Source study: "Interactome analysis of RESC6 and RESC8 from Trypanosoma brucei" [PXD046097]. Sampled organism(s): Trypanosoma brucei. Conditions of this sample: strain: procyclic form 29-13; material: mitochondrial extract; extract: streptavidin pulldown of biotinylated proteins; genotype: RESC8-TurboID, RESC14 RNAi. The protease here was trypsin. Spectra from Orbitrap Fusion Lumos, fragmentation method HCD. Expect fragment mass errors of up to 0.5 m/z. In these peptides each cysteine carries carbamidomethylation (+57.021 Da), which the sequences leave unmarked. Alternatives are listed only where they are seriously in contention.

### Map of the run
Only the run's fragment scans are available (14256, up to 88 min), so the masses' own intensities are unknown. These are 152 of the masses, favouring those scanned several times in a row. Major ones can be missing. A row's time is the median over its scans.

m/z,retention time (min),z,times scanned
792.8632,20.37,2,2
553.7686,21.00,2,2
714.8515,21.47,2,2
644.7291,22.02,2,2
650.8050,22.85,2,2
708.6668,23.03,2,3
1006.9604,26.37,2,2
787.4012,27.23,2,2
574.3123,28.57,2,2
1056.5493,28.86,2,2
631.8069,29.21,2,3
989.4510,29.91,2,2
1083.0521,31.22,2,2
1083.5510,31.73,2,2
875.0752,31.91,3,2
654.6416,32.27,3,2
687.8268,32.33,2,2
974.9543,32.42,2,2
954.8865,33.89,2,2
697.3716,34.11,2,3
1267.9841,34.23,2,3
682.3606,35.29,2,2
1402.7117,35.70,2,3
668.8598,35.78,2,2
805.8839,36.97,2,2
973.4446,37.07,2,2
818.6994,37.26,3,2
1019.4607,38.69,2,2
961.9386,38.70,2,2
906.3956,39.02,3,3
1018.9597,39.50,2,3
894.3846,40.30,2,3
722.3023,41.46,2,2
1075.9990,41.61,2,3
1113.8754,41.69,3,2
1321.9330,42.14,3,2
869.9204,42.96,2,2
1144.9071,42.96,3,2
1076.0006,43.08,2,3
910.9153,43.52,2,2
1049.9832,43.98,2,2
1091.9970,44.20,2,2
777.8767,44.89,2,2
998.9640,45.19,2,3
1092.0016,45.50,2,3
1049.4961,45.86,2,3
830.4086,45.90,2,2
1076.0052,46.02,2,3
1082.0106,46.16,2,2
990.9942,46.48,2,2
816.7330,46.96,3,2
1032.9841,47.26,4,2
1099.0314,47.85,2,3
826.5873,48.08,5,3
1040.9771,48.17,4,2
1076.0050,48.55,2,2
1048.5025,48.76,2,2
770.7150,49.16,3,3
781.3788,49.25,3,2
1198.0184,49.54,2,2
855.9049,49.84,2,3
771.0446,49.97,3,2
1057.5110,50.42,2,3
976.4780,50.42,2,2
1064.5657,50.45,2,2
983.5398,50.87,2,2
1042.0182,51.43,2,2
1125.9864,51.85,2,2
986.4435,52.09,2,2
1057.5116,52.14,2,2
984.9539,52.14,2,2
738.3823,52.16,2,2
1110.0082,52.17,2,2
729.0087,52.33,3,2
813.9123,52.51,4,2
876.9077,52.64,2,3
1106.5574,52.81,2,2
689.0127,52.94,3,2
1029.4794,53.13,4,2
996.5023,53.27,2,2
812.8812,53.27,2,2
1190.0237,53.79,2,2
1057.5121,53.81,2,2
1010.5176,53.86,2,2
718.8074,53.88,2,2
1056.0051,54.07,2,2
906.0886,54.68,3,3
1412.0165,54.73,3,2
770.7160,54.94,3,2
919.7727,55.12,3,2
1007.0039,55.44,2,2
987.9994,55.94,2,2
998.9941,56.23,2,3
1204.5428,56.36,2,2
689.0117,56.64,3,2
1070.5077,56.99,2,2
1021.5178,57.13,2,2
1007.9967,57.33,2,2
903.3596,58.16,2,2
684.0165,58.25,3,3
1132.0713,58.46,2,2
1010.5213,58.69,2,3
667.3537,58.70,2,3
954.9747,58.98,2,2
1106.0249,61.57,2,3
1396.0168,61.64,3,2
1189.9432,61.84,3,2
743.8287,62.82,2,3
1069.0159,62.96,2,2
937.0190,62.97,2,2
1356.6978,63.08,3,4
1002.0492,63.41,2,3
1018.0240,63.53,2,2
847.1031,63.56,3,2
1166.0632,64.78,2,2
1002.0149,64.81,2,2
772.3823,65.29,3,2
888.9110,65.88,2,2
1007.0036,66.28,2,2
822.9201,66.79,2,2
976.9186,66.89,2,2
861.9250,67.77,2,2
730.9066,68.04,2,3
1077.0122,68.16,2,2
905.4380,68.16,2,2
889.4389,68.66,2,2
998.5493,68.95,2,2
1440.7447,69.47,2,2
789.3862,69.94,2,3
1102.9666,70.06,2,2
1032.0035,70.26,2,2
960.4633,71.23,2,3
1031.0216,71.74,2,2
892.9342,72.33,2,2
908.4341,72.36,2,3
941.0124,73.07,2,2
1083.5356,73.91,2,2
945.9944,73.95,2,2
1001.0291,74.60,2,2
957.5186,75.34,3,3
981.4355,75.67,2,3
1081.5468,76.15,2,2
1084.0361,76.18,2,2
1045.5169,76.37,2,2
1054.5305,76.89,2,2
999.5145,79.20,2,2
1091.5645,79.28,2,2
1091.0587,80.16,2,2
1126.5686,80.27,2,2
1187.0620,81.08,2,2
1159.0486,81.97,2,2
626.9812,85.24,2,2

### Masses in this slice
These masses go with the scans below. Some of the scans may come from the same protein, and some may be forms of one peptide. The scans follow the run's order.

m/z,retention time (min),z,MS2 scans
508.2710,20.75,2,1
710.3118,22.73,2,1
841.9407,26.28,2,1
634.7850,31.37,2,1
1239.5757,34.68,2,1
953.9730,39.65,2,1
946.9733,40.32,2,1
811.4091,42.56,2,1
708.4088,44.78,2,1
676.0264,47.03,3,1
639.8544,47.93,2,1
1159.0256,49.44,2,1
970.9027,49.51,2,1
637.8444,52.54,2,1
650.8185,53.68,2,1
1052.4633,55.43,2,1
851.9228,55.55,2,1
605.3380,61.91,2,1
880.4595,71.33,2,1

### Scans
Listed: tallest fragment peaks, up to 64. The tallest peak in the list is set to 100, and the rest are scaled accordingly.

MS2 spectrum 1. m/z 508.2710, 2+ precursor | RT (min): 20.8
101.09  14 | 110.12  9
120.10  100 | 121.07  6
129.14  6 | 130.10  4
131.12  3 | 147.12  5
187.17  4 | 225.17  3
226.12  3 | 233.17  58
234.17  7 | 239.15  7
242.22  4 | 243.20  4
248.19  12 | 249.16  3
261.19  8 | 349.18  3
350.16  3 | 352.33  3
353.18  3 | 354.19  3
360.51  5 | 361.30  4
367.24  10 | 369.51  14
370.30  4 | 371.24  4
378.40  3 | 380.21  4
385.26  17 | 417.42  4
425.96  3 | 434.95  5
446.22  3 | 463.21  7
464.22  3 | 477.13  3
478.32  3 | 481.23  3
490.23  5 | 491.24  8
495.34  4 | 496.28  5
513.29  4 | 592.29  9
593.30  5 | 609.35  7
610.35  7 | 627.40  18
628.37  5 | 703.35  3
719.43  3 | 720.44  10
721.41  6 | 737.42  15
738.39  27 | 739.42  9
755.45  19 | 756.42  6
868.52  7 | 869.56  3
Rank 1: FLQNQHTK 0.99
What each peak is:
110.12	imm. H
129.14	y1-H2O
147.12	y1
233.17	a2
243.20	b2-H2O
248.19	y2
261.19	b2
367.24	y3-H2O
371.24	b3-H2O
385.26	y3
495.34	y4-H2O
496.28	y4-NH3
513.29	y4
609.35	y5-H2O
627.40	y5
628.37	y5 iso1
737.42	y6-H2O
738.39	y6-NH3
739.42	y6-NH3 iso1
755.45	y6
756.42	y6 iso1
868.52	y7

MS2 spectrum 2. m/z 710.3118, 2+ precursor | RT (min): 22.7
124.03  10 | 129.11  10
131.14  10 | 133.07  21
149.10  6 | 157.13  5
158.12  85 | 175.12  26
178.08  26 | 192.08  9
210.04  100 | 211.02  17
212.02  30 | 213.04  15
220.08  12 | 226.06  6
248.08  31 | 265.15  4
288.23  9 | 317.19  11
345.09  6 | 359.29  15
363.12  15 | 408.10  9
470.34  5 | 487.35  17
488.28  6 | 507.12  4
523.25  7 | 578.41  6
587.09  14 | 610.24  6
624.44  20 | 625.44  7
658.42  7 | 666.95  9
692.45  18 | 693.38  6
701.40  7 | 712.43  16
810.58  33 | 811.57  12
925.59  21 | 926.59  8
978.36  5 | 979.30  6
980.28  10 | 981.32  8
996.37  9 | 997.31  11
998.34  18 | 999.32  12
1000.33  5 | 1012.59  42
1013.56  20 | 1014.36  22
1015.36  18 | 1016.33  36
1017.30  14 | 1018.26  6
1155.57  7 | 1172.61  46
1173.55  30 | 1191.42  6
Rank 1: SCCSDVSHQALR 0.99
What each peak is:
157.13	y1-H2O
158.12	y1-NH3
175.12	y1
220.08	a2
248.08	b2
288.23	y2
359.29	y3
408.10	b3
470.34	y4-NH3
487.35	y4
488.28	y4 iso1
587.09	y10++
610.24	b5
624.44	y5
625.44	y5 iso1
666.95	y11++
701.40	parent-H2O++
810.58	y7
811.57	y7 iso1
925.59	y8
926.59	y8 iso1
1012.59	y9
1013.56	y9 iso1
1155.57	y10-NH3
1172.61	y10
1173.55	y10 iso1

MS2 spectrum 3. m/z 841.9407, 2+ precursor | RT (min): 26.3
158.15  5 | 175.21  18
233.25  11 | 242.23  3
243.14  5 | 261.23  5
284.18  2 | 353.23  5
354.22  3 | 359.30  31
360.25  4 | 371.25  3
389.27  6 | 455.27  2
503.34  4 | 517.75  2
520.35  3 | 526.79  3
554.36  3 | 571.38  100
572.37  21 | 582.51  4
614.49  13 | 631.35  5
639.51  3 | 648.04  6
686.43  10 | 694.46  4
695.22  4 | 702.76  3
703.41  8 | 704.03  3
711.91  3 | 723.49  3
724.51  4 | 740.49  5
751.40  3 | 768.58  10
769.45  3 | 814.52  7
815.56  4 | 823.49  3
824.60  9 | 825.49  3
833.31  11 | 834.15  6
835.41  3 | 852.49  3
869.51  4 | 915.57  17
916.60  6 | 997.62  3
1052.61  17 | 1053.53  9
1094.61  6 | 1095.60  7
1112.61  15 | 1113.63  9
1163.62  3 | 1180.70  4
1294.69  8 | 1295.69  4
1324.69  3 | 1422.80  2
Compared with scan 1, the neutral mass is about 667.34 Da heavier. Recurring here: that scan's b2. Shifted by that mass: scan 1's y1 to 814.52 (y7 here), y2 to 915.57 (y8 here), y3 to 1052.61 (y9 here), y4 to 1180.70 (y10 here), y5 to 1294.69 (y11 here).
Rank 1: FLQNQHTKDPDAIR 0.99
What each peak is:
158.15	y1-NH3
175.21	y1
233.25	a2
243.14	b2-H2O
261.23	b2
359.30	y3
360.25	y3 iso1
371.25	b3-H2O
389.27	b3
503.34	b4
526.79	y9++
554.36	y5-NH3
571.38	y5
572.37	y5 iso1
614.49	b5-NH3
631.35	b5
648.04	y11++
686.43	y6
711.91	y12++
740.49	a6
751.40	b6-NH3
768.58	b6 or y13++
814.52	y7
815.56	y7 iso1
833.31	parent-H2O++
852.49	b7-NH3
869.51	b7
915.57	y8
916.60	y8 iso1
997.62	b8
1052.61	y9
1053.53	y9 iso1
1094.61	b9-H2O
1095.60	b9-NH3
1112.61	b9
1113.63	b9 iso1
1163.62	y10-NH3
1180.70	y10
1294.69	y11
1295.69	y11 iso1
1324.69	b11
1422.80	y12

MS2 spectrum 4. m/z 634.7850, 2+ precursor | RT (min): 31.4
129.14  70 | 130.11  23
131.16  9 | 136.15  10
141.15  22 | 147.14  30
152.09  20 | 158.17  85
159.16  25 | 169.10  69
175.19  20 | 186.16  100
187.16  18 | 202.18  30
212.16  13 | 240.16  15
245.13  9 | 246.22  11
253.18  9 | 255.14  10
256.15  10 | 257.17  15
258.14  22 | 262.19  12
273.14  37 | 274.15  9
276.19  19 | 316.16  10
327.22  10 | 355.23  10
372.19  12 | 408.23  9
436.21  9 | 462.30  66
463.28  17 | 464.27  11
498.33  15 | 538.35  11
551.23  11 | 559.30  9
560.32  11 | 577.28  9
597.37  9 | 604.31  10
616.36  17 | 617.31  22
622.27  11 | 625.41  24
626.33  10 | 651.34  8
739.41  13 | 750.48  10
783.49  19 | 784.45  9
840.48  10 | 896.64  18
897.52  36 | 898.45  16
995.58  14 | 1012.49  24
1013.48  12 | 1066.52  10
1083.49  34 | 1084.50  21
Rank 1: GQADGTNYWEK 0.99
What each peak is:
129.14	y1-H2O
136.15	imm. Y
147.14	y1
158.17	a2
159.16	imm. W
169.10	b2-NH3
186.16	b2
240.16	b3-NH3
257.17	b3
276.19	y2
355.23	b4-NH3
372.19	b4
462.30	y3
463.28	y3 iso1
616.36	a7
625.41	y4
739.41	y5
840.48	y6
897.52	y7
898.45	y7 iso1
1012.49	y8
1013.48	y8 iso1
1066.52	y9-NH3
1083.49	y9
1084.50	y9 iso1

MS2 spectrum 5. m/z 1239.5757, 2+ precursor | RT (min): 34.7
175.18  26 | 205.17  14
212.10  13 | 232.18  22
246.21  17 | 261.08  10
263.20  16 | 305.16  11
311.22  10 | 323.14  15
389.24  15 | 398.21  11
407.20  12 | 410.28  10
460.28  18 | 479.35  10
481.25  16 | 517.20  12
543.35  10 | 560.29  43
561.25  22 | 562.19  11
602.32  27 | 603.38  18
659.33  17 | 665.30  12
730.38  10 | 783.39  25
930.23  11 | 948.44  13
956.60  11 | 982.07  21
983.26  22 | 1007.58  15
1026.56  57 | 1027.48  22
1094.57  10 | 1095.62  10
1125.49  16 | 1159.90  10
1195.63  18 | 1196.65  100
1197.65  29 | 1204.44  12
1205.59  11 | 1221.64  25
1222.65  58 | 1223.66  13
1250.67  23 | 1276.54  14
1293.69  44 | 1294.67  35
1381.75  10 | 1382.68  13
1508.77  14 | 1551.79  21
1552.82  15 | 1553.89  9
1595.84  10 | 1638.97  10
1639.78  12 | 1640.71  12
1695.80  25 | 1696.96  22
Rank 1: VYSTSSSAGSGGGSPAVGSVCYAR[Deamidated]GR 0.90
What each peak is:
175.18	y1
232.18	y2
263.20	b2
389.24	y3
460.28	y4
783.39	b8 or y6
1026.56	y9
1027.48	y9 iso1
1125.49	y10
1196.65	y11
1197.65	y11 iso1
1293.69	y12
1294.67	y12 iso1
1551.79	y16
1552.82	y16 iso1
1695.80	y18 or b20

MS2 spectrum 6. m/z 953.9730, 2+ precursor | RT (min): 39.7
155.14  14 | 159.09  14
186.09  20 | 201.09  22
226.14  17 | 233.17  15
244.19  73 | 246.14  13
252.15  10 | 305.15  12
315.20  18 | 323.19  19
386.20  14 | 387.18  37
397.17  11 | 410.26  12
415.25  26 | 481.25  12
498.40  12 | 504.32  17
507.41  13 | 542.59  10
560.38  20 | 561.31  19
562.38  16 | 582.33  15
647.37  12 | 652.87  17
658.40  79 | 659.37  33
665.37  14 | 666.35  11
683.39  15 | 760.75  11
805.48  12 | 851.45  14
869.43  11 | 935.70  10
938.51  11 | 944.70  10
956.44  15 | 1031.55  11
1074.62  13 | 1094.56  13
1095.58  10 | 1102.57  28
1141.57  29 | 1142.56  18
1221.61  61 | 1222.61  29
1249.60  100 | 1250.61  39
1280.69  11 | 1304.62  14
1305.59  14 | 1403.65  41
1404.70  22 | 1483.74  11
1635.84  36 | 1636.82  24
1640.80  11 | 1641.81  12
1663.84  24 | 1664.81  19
Rank 1: SQGDRDVATTAFPGPYPK 0.90
What each peak is:
226.14	y2-H2O
244.19	y2
504.32	y4
561.31	y5
658.40	y6
805.48	y7
1031.55	b10
1102.57	b11
1221.61	a12
1249.60	b12
1250.61	b12 iso1
1403.65	b14
1404.70	b14 iso1
1483.74	b15-NH3
1635.84	a16
1663.84	b16
1664.81	b16 iso1

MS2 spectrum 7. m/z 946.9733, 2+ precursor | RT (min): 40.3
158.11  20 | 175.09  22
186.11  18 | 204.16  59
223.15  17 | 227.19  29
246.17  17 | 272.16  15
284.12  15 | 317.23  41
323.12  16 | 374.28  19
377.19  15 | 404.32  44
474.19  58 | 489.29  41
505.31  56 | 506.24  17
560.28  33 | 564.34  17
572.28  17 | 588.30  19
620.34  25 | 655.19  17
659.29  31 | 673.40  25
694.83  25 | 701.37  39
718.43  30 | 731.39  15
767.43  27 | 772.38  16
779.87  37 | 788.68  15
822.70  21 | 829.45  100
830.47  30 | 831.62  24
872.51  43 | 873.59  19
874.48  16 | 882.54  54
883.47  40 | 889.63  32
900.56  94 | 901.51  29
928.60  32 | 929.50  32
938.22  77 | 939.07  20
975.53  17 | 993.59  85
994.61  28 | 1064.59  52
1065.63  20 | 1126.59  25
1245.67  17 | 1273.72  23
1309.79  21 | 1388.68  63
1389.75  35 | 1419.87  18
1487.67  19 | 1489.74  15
Rank 1: DRSDNLKAPEFDTSLGK 0.99
What each peak is:
186.11	y2-H2O
204.16	y2
272.16	b2
317.23	y3
404.32	y4
474.19	b4
505.31	y5
506.24	y5 iso1
560.28	a5
588.30	b5
620.34	y6
673.40	a6
694.83	b12++
701.37	b6
767.43	y7
829.45	b7
830.47	b7 iso1
889.63	y16++
900.56	b8
901.51	b8 iso1
938.22	parent-H2O++
975.53	y9-H2O
993.59	y9
994.61	y9 iso1
1064.59	y10
1065.63	y10 iso1
1126.59	b10
1245.67	a11
1273.72	b11
1388.68	b12
1389.75	b12 iso1
1419.87	y13
1489.74	b13

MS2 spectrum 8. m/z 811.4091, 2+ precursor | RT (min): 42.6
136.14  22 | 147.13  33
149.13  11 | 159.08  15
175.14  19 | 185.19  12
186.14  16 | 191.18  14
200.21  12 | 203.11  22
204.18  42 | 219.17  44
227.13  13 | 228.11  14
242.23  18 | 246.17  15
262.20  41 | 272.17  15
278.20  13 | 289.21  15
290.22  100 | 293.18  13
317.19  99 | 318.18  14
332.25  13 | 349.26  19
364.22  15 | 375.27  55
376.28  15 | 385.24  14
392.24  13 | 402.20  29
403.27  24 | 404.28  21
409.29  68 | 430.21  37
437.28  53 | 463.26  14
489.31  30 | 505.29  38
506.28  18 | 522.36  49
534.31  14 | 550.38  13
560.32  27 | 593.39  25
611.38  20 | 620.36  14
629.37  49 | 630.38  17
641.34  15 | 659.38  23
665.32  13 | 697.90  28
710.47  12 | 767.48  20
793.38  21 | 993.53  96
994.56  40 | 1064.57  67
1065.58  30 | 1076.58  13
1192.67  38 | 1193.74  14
Against scan 7, this peptide measures about 271.13 Da lighter. The peaks in common include that scan's y2, y4, y5, y6, y7, y9 and y10. Moved by the same mass: that scan's b4 to 203.11 (b2 here), b6 to 430.21 (b4 here), b8 to 629.37 (b6 here).
Rank 1: SDNLKAPEFDTSLGK 0.99
What each peak is:
147.13	y1
175.14	a2
185.19	b2-H2O
186.14	y2-H2O
203.11	b2
204.18	y2
289.21	a3
317.19	b3 or y3
402.20	a4
404.28	y4
430.21	b4
505.29	y5
611.38	b6-H2O
620.36	y6
629.37	b6
630.38	b6 iso1
767.48	y7
993.53	y9
994.56	y9 iso1
1064.57	y10
1065.58	y10 iso1
1192.67	y11
1193.74	y11 iso1

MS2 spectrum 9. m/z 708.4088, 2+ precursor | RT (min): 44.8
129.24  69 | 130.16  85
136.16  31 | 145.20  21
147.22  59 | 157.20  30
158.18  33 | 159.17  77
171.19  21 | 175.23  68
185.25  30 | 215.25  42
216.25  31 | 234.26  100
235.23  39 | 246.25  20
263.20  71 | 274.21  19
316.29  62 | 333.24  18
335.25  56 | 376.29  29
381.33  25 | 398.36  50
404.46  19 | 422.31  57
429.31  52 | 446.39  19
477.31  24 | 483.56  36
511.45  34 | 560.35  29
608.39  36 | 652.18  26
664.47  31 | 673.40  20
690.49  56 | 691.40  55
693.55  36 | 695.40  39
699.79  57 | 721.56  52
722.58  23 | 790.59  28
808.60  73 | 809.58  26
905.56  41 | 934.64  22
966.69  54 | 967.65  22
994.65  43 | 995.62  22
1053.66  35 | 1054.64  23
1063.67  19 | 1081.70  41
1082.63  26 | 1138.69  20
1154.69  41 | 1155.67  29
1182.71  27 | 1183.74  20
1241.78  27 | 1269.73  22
Rank 1: IAGRIPISWSTSK 0.99
What each peak is:
129.24	y1-H2O
147.22	y1
157.20	a2
159.17	imm. W
185.25	b2
234.26	y2
335.25	y3
381.33	b4-NH3
398.36	b4
422.31	y4
511.45	b5
608.39	y5
652.18	y12++
695.40	y6
699.79	parent-H2O++
721.56	b7
722.58	b7 iso1
790.59	b8-H2O
808.60	y7 or b8
905.56	y8
994.65	b9
995.62	b9 iso1
1063.67	b10-H2O
1081.70	b10
1082.63	b10 iso1
1182.71	b11
1183.74	b11 iso1
1241.78	a12
1269.73	b12

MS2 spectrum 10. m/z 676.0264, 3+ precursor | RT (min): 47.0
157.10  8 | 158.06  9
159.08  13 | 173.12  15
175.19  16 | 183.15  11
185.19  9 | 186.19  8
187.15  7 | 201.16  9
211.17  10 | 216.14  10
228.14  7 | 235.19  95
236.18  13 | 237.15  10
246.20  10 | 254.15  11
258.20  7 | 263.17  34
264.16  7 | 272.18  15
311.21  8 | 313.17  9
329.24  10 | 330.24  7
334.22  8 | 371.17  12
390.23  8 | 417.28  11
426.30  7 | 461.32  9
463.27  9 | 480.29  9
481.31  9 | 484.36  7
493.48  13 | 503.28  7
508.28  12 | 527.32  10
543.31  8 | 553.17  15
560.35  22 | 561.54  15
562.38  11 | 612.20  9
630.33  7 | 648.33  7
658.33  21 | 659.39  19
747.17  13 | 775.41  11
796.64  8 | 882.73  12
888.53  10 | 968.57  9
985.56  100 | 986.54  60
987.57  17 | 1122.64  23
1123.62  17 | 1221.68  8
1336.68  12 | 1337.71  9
Rank 1: YVATVGVDVHPLTFHTNR 0.99
What each peak is:
157.10	y1-H2O
175.19	y1
235.19	a2
263.17	b2
272.18	y2-NH3
334.22	b3
390.23	y3
417.28	b4-H2O
493.48	y8++
527.32	y4
747.17	y13++
775.41	y6
796.64	y14++
882.73	y16++
888.53	y7
968.57	y8-NH3
985.56	y8
986.54	y8 iso1
1122.64	y9
1123.62	y9 iso1
1221.68	y10
1336.68	y11
1337.71	y11 iso1

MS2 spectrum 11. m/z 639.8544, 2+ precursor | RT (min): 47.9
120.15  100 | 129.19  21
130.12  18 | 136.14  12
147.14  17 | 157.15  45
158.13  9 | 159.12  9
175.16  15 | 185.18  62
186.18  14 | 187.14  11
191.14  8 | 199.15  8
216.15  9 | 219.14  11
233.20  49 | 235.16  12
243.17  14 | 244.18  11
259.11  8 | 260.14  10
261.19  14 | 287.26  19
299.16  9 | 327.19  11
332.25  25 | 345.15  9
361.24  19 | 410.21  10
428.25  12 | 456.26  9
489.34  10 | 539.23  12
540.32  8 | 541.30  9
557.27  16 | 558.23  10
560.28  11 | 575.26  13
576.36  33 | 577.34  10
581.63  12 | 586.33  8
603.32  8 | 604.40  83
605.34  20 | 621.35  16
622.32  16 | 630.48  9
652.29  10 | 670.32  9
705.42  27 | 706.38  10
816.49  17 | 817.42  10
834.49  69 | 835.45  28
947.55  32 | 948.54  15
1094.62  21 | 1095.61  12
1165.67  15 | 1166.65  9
Rank 1: IAFIEESQTIK 0.99
What each peak is:
120.15	imm. F
129.19	y1-H2O
147.14	y1
157.15	a2
185.18	b2
243.17	y2-NH3
260.14	y2
332.25	b3
361.24	y3
489.34	y4
576.36	y5
577.34	y5 iso1
705.42	y6
706.38	y6 iso1
816.49	y7-H2O
834.49	y7
835.45	y7 iso1
947.55	y8
948.54	y8 iso1
1094.62	y9
1095.61	y9 iso1
1165.67	y10
1166.65	y10 iso1

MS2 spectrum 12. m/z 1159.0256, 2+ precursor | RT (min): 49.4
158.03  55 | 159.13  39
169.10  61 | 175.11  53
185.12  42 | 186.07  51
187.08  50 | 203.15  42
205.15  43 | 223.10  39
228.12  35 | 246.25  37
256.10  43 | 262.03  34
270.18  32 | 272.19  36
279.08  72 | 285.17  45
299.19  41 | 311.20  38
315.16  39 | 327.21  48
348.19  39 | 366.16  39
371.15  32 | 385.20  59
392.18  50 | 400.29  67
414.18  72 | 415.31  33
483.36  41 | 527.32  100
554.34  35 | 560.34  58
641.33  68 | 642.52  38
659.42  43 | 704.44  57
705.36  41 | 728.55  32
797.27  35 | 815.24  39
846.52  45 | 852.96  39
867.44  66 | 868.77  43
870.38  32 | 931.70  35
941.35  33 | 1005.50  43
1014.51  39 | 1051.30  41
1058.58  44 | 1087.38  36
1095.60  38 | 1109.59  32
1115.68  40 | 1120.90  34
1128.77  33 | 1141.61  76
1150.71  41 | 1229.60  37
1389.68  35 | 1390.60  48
Rank 1: NAVEDAQSICTNFYGSCPGVK 0.99
What each peak is:
158.03	a2
169.10	b2-NH3
186.07	b2
246.25	y2
285.17	b3
400.29	y4
414.18	b4
560.34	y5
704.44	y7
815.24	b8
867.44	y8
1014.51	y9
1229.60	y11
1389.68	y12

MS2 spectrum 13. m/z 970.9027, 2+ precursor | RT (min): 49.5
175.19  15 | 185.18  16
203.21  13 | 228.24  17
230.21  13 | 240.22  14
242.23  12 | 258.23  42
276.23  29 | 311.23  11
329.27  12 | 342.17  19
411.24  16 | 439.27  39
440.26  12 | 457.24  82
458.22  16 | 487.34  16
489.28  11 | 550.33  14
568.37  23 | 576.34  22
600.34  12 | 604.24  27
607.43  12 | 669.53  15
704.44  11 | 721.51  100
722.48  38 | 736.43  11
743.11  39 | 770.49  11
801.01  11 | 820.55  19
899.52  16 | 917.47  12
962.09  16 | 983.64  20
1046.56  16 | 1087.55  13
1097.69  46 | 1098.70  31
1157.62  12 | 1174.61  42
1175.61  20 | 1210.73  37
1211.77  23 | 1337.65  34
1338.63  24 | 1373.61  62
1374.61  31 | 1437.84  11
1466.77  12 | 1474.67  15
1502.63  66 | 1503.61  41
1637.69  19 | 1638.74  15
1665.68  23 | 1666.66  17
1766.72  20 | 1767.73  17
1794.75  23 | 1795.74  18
Rank 1: [Gln->pyro-Glu]-QDDDFYSTRFDEYEK 0.99
What each peak is:
258.23	y2-H2O
276.23	y2
342.17	b3
439.27	y3
440.26	y3 iso1
457.24	b4
458.22	b4 iso1
550.33	y4-H2O
568.37	y4
576.34	a5
604.24	b5
669.53	y10++
743.11	y11++
962.09	parent-H2O++
1087.55	y8
1157.62	y9-NH3
1174.61	y9
1175.61	y9 iso1
1337.65	y10
1338.63	y10 iso1
1373.61	b11
1374.61	b11 iso1
1466.77	y11-H2O
1474.67	a12
1502.63	b12
1503.61	b12 iso1
1637.69	a13
1665.68	b13
1666.66	b13 iso1
1766.72	a14
1794.75	b14
1795.74	b14 iso1

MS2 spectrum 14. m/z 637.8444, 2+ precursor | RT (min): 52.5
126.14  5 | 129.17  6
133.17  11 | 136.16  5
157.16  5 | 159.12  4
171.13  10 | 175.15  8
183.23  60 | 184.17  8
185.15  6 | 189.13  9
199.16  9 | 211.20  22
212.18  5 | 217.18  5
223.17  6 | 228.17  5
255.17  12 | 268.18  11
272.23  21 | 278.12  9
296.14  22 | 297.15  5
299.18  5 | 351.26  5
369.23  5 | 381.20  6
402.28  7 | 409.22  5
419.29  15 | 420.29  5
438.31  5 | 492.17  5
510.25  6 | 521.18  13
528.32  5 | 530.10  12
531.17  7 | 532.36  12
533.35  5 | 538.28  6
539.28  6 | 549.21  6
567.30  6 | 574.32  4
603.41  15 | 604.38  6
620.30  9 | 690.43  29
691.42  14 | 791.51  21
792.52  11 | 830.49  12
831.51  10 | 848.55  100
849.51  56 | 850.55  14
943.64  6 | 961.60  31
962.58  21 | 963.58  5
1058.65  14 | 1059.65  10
Rank 1: ESPLGTSALFPR 0.99
What each peak is:
157.16	y1-H2O
175.15	y1
189.13	a2
199.16	b2-H2O
217.18	b2
255.17	y2-NH3
272.23	y2
296.14	b3-H2O
402.28	y3-NH3
409.22	b4-H2O
419.29	y3
420.29	y3 iso1
530.10	y10++
532.36	y4
533.35	y4 iso1
567.30	b6-H2O
603.41	y5
604.38	y5 iso1
690.43	y6
691.42	y6 iso1
791.51	y7
792.52	y7 iso1
830.49	y8-H2O
848.55	y8
849.51	y8 iso1
943.64	y9-H2O
961.60	y9
962.58	y9 iso1
1058.65	y10
1059.65	y10 iso1

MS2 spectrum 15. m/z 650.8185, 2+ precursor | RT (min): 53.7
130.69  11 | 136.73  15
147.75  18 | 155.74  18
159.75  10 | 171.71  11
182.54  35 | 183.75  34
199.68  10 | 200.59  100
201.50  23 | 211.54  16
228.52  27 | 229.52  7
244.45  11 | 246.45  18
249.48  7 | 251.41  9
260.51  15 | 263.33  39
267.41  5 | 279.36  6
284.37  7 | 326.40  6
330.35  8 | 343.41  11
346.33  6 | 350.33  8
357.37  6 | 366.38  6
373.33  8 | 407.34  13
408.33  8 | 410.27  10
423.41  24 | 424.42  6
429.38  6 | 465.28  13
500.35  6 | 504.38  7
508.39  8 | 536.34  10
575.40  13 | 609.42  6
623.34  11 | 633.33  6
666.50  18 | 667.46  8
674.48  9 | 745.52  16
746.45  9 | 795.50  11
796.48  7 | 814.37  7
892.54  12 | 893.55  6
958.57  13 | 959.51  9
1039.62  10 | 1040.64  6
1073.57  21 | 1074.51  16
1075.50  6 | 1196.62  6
Rank 1: NLDYEGWYIK 0.99
What each peak is:
326.40	b3-NH3
343.41	b3
423.41	y3
424.42	y3 iso1
609.42	y4
666.50	y5
667.46	y5 iso1
674.48	b6-H2O
795.50	y6
796.48	y6 iso1
958.57	y7
959.51	y7 iso1
1073.57	y8
1074.51	y8 iso1

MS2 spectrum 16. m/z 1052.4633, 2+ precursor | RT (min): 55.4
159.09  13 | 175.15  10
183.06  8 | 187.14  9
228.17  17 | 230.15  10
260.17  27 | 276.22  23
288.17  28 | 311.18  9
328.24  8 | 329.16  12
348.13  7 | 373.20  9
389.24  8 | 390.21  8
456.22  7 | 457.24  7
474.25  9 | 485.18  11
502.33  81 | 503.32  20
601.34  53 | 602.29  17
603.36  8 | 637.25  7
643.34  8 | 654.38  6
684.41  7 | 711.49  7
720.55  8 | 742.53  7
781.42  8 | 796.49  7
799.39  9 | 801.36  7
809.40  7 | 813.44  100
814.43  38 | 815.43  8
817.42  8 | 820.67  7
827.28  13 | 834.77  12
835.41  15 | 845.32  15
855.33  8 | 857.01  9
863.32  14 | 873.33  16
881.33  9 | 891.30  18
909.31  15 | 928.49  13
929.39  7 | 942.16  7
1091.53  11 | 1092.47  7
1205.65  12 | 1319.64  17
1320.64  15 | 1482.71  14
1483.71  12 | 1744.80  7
Rank 1: TWADFYNDYDPDVPETR 0.99
What each peak is:
159.09	imm. W
175.15	y1
260.17	a2
276.22	y2
288.17	b2
456.22	b4-H2O
457.24	b4-NH3
474.25	b4
485.18	y4-NH3
502.33	y4
503.32	y4 iso1
601.34	y5
602.29	y5 iso1
742.53	y12++
796.49	y7-NH3
813.44	y7
814.43	y7 iso1
873.33	y14++
881.33	b7-NH3
928.49	y8
929.39	y8 iso1
1091.53	y9
1092.47	y9 iso1
1320.64	y11
1483.71	y12

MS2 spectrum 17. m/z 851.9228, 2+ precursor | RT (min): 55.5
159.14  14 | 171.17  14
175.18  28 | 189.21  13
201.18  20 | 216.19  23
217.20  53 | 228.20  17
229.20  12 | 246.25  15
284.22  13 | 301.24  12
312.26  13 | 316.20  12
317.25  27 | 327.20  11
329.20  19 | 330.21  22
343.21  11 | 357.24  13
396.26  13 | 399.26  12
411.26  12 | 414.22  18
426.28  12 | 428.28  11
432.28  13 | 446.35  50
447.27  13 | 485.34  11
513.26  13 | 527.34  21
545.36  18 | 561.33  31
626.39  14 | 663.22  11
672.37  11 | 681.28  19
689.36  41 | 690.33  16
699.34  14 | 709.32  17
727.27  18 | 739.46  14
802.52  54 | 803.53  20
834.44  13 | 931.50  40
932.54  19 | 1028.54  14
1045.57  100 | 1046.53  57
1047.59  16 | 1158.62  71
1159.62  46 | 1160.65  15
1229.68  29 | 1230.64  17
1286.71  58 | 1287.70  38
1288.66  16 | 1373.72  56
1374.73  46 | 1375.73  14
Rank 1: TDLSGALNELQDEAAR 0.99
What each peak is:
175.18	y1
189.21	a2
217.20	b2
228.20	y2-H2O
246.25	y2
312.26	b3-H2O
317.25	y3
330.21	b3
399.26	b4-H2O
428.28	y4-H2O
446.35	y4
447.27	y4 iso1
527.34	b6-H2O
545.36	b6
561.33	y5
672.37	y6-NH3
689.36	y6
690.33	y6 iso1
802.52	y7
803.53	y7 iso1
931.50	y8
932.54	y8 iso1
1028.54	y9-NH3
1045.57	y9
1046.53	y9 iso1
1158.62	y10
1159.62	y10 iso1
1229.68	y11
1230.64	y11 iso1
1286.71	y12
1287.70	y12 iso1
1373.72	y13
1374.73	y13 iso1

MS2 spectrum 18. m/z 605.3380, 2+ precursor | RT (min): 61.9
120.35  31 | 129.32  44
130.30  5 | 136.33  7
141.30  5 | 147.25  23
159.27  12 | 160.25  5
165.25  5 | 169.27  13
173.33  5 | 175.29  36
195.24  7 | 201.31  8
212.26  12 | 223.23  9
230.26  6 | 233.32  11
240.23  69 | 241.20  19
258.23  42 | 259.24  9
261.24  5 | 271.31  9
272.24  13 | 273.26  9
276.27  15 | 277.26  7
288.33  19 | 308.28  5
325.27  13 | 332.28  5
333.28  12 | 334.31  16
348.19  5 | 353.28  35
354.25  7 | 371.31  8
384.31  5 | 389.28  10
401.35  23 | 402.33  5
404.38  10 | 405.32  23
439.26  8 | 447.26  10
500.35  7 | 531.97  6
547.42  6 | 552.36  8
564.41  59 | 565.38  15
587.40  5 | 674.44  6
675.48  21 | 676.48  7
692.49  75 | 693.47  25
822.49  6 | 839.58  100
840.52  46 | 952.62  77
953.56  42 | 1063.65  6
Rank 1: EQLFQYLIR 0.99
What each peak is:
120.35	imm. F
175.29	y1
230.26	a2
240.23	b2-H2O
258.23	b2
271.31	y2-NH3
288.33	y2
353.28	b3-H2O
371.31	b3
384.31	y3-NH3
401.35	y3
402.33	y3 iso1
500.35	b4-H2O
547.42	y4-NH3
564.41	y4
565.38	y4 iso1
674.44	y5-H2O
675.48	y5-NH3
676.48	y5-NH3 iso1
692.49	y5
693.47	y5 iso1
822.49	y6-NH3
839.58	y6
840.52	y6 iso1
952.62	y7
953.56	y7 iso1
1063.65	y8-NH3

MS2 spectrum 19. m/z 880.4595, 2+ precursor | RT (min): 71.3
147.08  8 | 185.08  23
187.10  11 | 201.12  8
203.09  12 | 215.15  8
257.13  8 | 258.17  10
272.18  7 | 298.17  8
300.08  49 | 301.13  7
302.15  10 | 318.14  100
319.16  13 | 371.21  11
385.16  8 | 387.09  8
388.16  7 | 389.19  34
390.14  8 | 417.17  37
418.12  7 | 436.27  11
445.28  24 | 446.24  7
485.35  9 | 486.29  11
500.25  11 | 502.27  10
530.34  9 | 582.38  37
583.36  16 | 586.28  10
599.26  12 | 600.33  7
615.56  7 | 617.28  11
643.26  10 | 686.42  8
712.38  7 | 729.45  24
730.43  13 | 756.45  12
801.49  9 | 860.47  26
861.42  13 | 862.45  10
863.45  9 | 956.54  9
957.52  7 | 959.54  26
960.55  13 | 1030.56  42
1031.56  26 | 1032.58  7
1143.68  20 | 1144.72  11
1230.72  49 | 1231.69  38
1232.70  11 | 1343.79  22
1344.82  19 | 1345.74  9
Rank 1: DSDVLSLAVMFHGLQK 0.99
What each peak is:
147.08	y1
185.08	b2-H2O
203.09	b2
257.13	y2-H2O
258.17	y2-NH3
300.08	b3-H2O
318.14	b3
371.21	y3-NH3
389.19	a4
417.17	b4
418.12	b4 iso1
445.28	y4
446.24	y4 iso1
502.27	a5
530.34	b5
582.38	y5
583.36	y5 iso1
599.26	b6-H2O
617.28	b6
729.45	y6
730.43	b7
801.49	b8
860.47	y7
861.42	y7 iso1
959.54	y8
960.55	y8 iso1
1030.56	y9
1031.56	b10
1032.58	b10 iso1
1143.68	y10
1144.72	y10 iso1
1230.72	y11
1231.69	y11 iso1
1343.79	y12
1344.82	y12 iso1

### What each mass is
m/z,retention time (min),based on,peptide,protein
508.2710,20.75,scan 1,FLQNQHTK,Complex 1 LYR protein domain-containing protein (Q388C0)
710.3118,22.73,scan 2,SCCSDVSHQALR,Tb08.10K10.250
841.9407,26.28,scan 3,FLQNQHTKDPDAIR,Complex 1 LYR protein domain-containing protein (Q388C0)
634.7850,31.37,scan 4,GQADGTNYWEK,Complex 1 LYR protein domain-containing protein (Q388C0)
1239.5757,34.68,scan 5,VYSTSSSAGSGGGSPAVGSVCYAR[Deamidated]GR,-
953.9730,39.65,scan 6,SQGDRDVATTAFPGPYPK,Tb08.10K10.250
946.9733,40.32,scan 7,DRSDNLKAPEFDTSLGK,Complex 1 LYR protein domain-containing protein (Q388C0)
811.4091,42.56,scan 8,SDNLKAPEFDTSLGK,Complex 1 LYR protein domain-containing protein (Q388C0)
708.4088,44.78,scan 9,IAGRIPISWSTSK,Complex 1 LYR protein domain-containing protein (Q388C0)
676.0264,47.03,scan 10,YVATVGVDVHPLTFHTNR,Tb03.27F10.90
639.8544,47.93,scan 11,IAFIEESQTIK,Protein-serine/threonine kinase (Q4GZB8)
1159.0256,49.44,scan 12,NAVEDAQSICTNFYGSCPGVK,Protein-serine/threonine kinase (Q4GZB8)
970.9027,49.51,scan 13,[Gln->pyro-Glu]-QDDDFYSTRFDEYEK,Complex 1 LYR protein domain-containing protein (Q388C0)
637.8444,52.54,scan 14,ESPLGTSALFPR,Tb08.10K10.250
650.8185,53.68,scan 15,NLDYEGWYIK,Complex 1 LYR protein domain-containing protein (Q388C0)
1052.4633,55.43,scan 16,TWADFYNDYDPDVPETR,Complex 1 LYR protein domain-containing protein (Q388C0)
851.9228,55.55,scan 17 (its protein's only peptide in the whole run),TDLSGALNELQDEAAR,Tb427.BES129.1 (rests on one peptide)
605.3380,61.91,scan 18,EQLFQYLIR,Complex 1 LYR protein domain-containing protein (Q388C0)
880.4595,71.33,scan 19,DSDVLSLAVMFHGLQK,Tb08.10K10.250

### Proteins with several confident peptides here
- Scans 1, 3, 4, 7, 8, 9, 13, 15, 16 and 18: 10 peptides of Complex 1 LYR protein domain-containing protein (Tb10.61.1790, Q388C0). These scans cover residues 102-118, 229-242, 324-336, 342-362, 421-429, 447-461 and 542-558 of its 713 residues.
- Scans 2, 6, 14 and 19: 4 peptides of Uncharacterized protein (Tb08.10K10.250, Q57YT8). These scans cover residues 17-34, 138-149, 201-212 and 829-844 of its 1007 residues.
- Scans 11 and 12: 2 peptides of Protein-serine/threonine kinase (TB927.1.1000, Q4GZB8). These scans cover residues 36-46 and 246-266 of its 420 residues.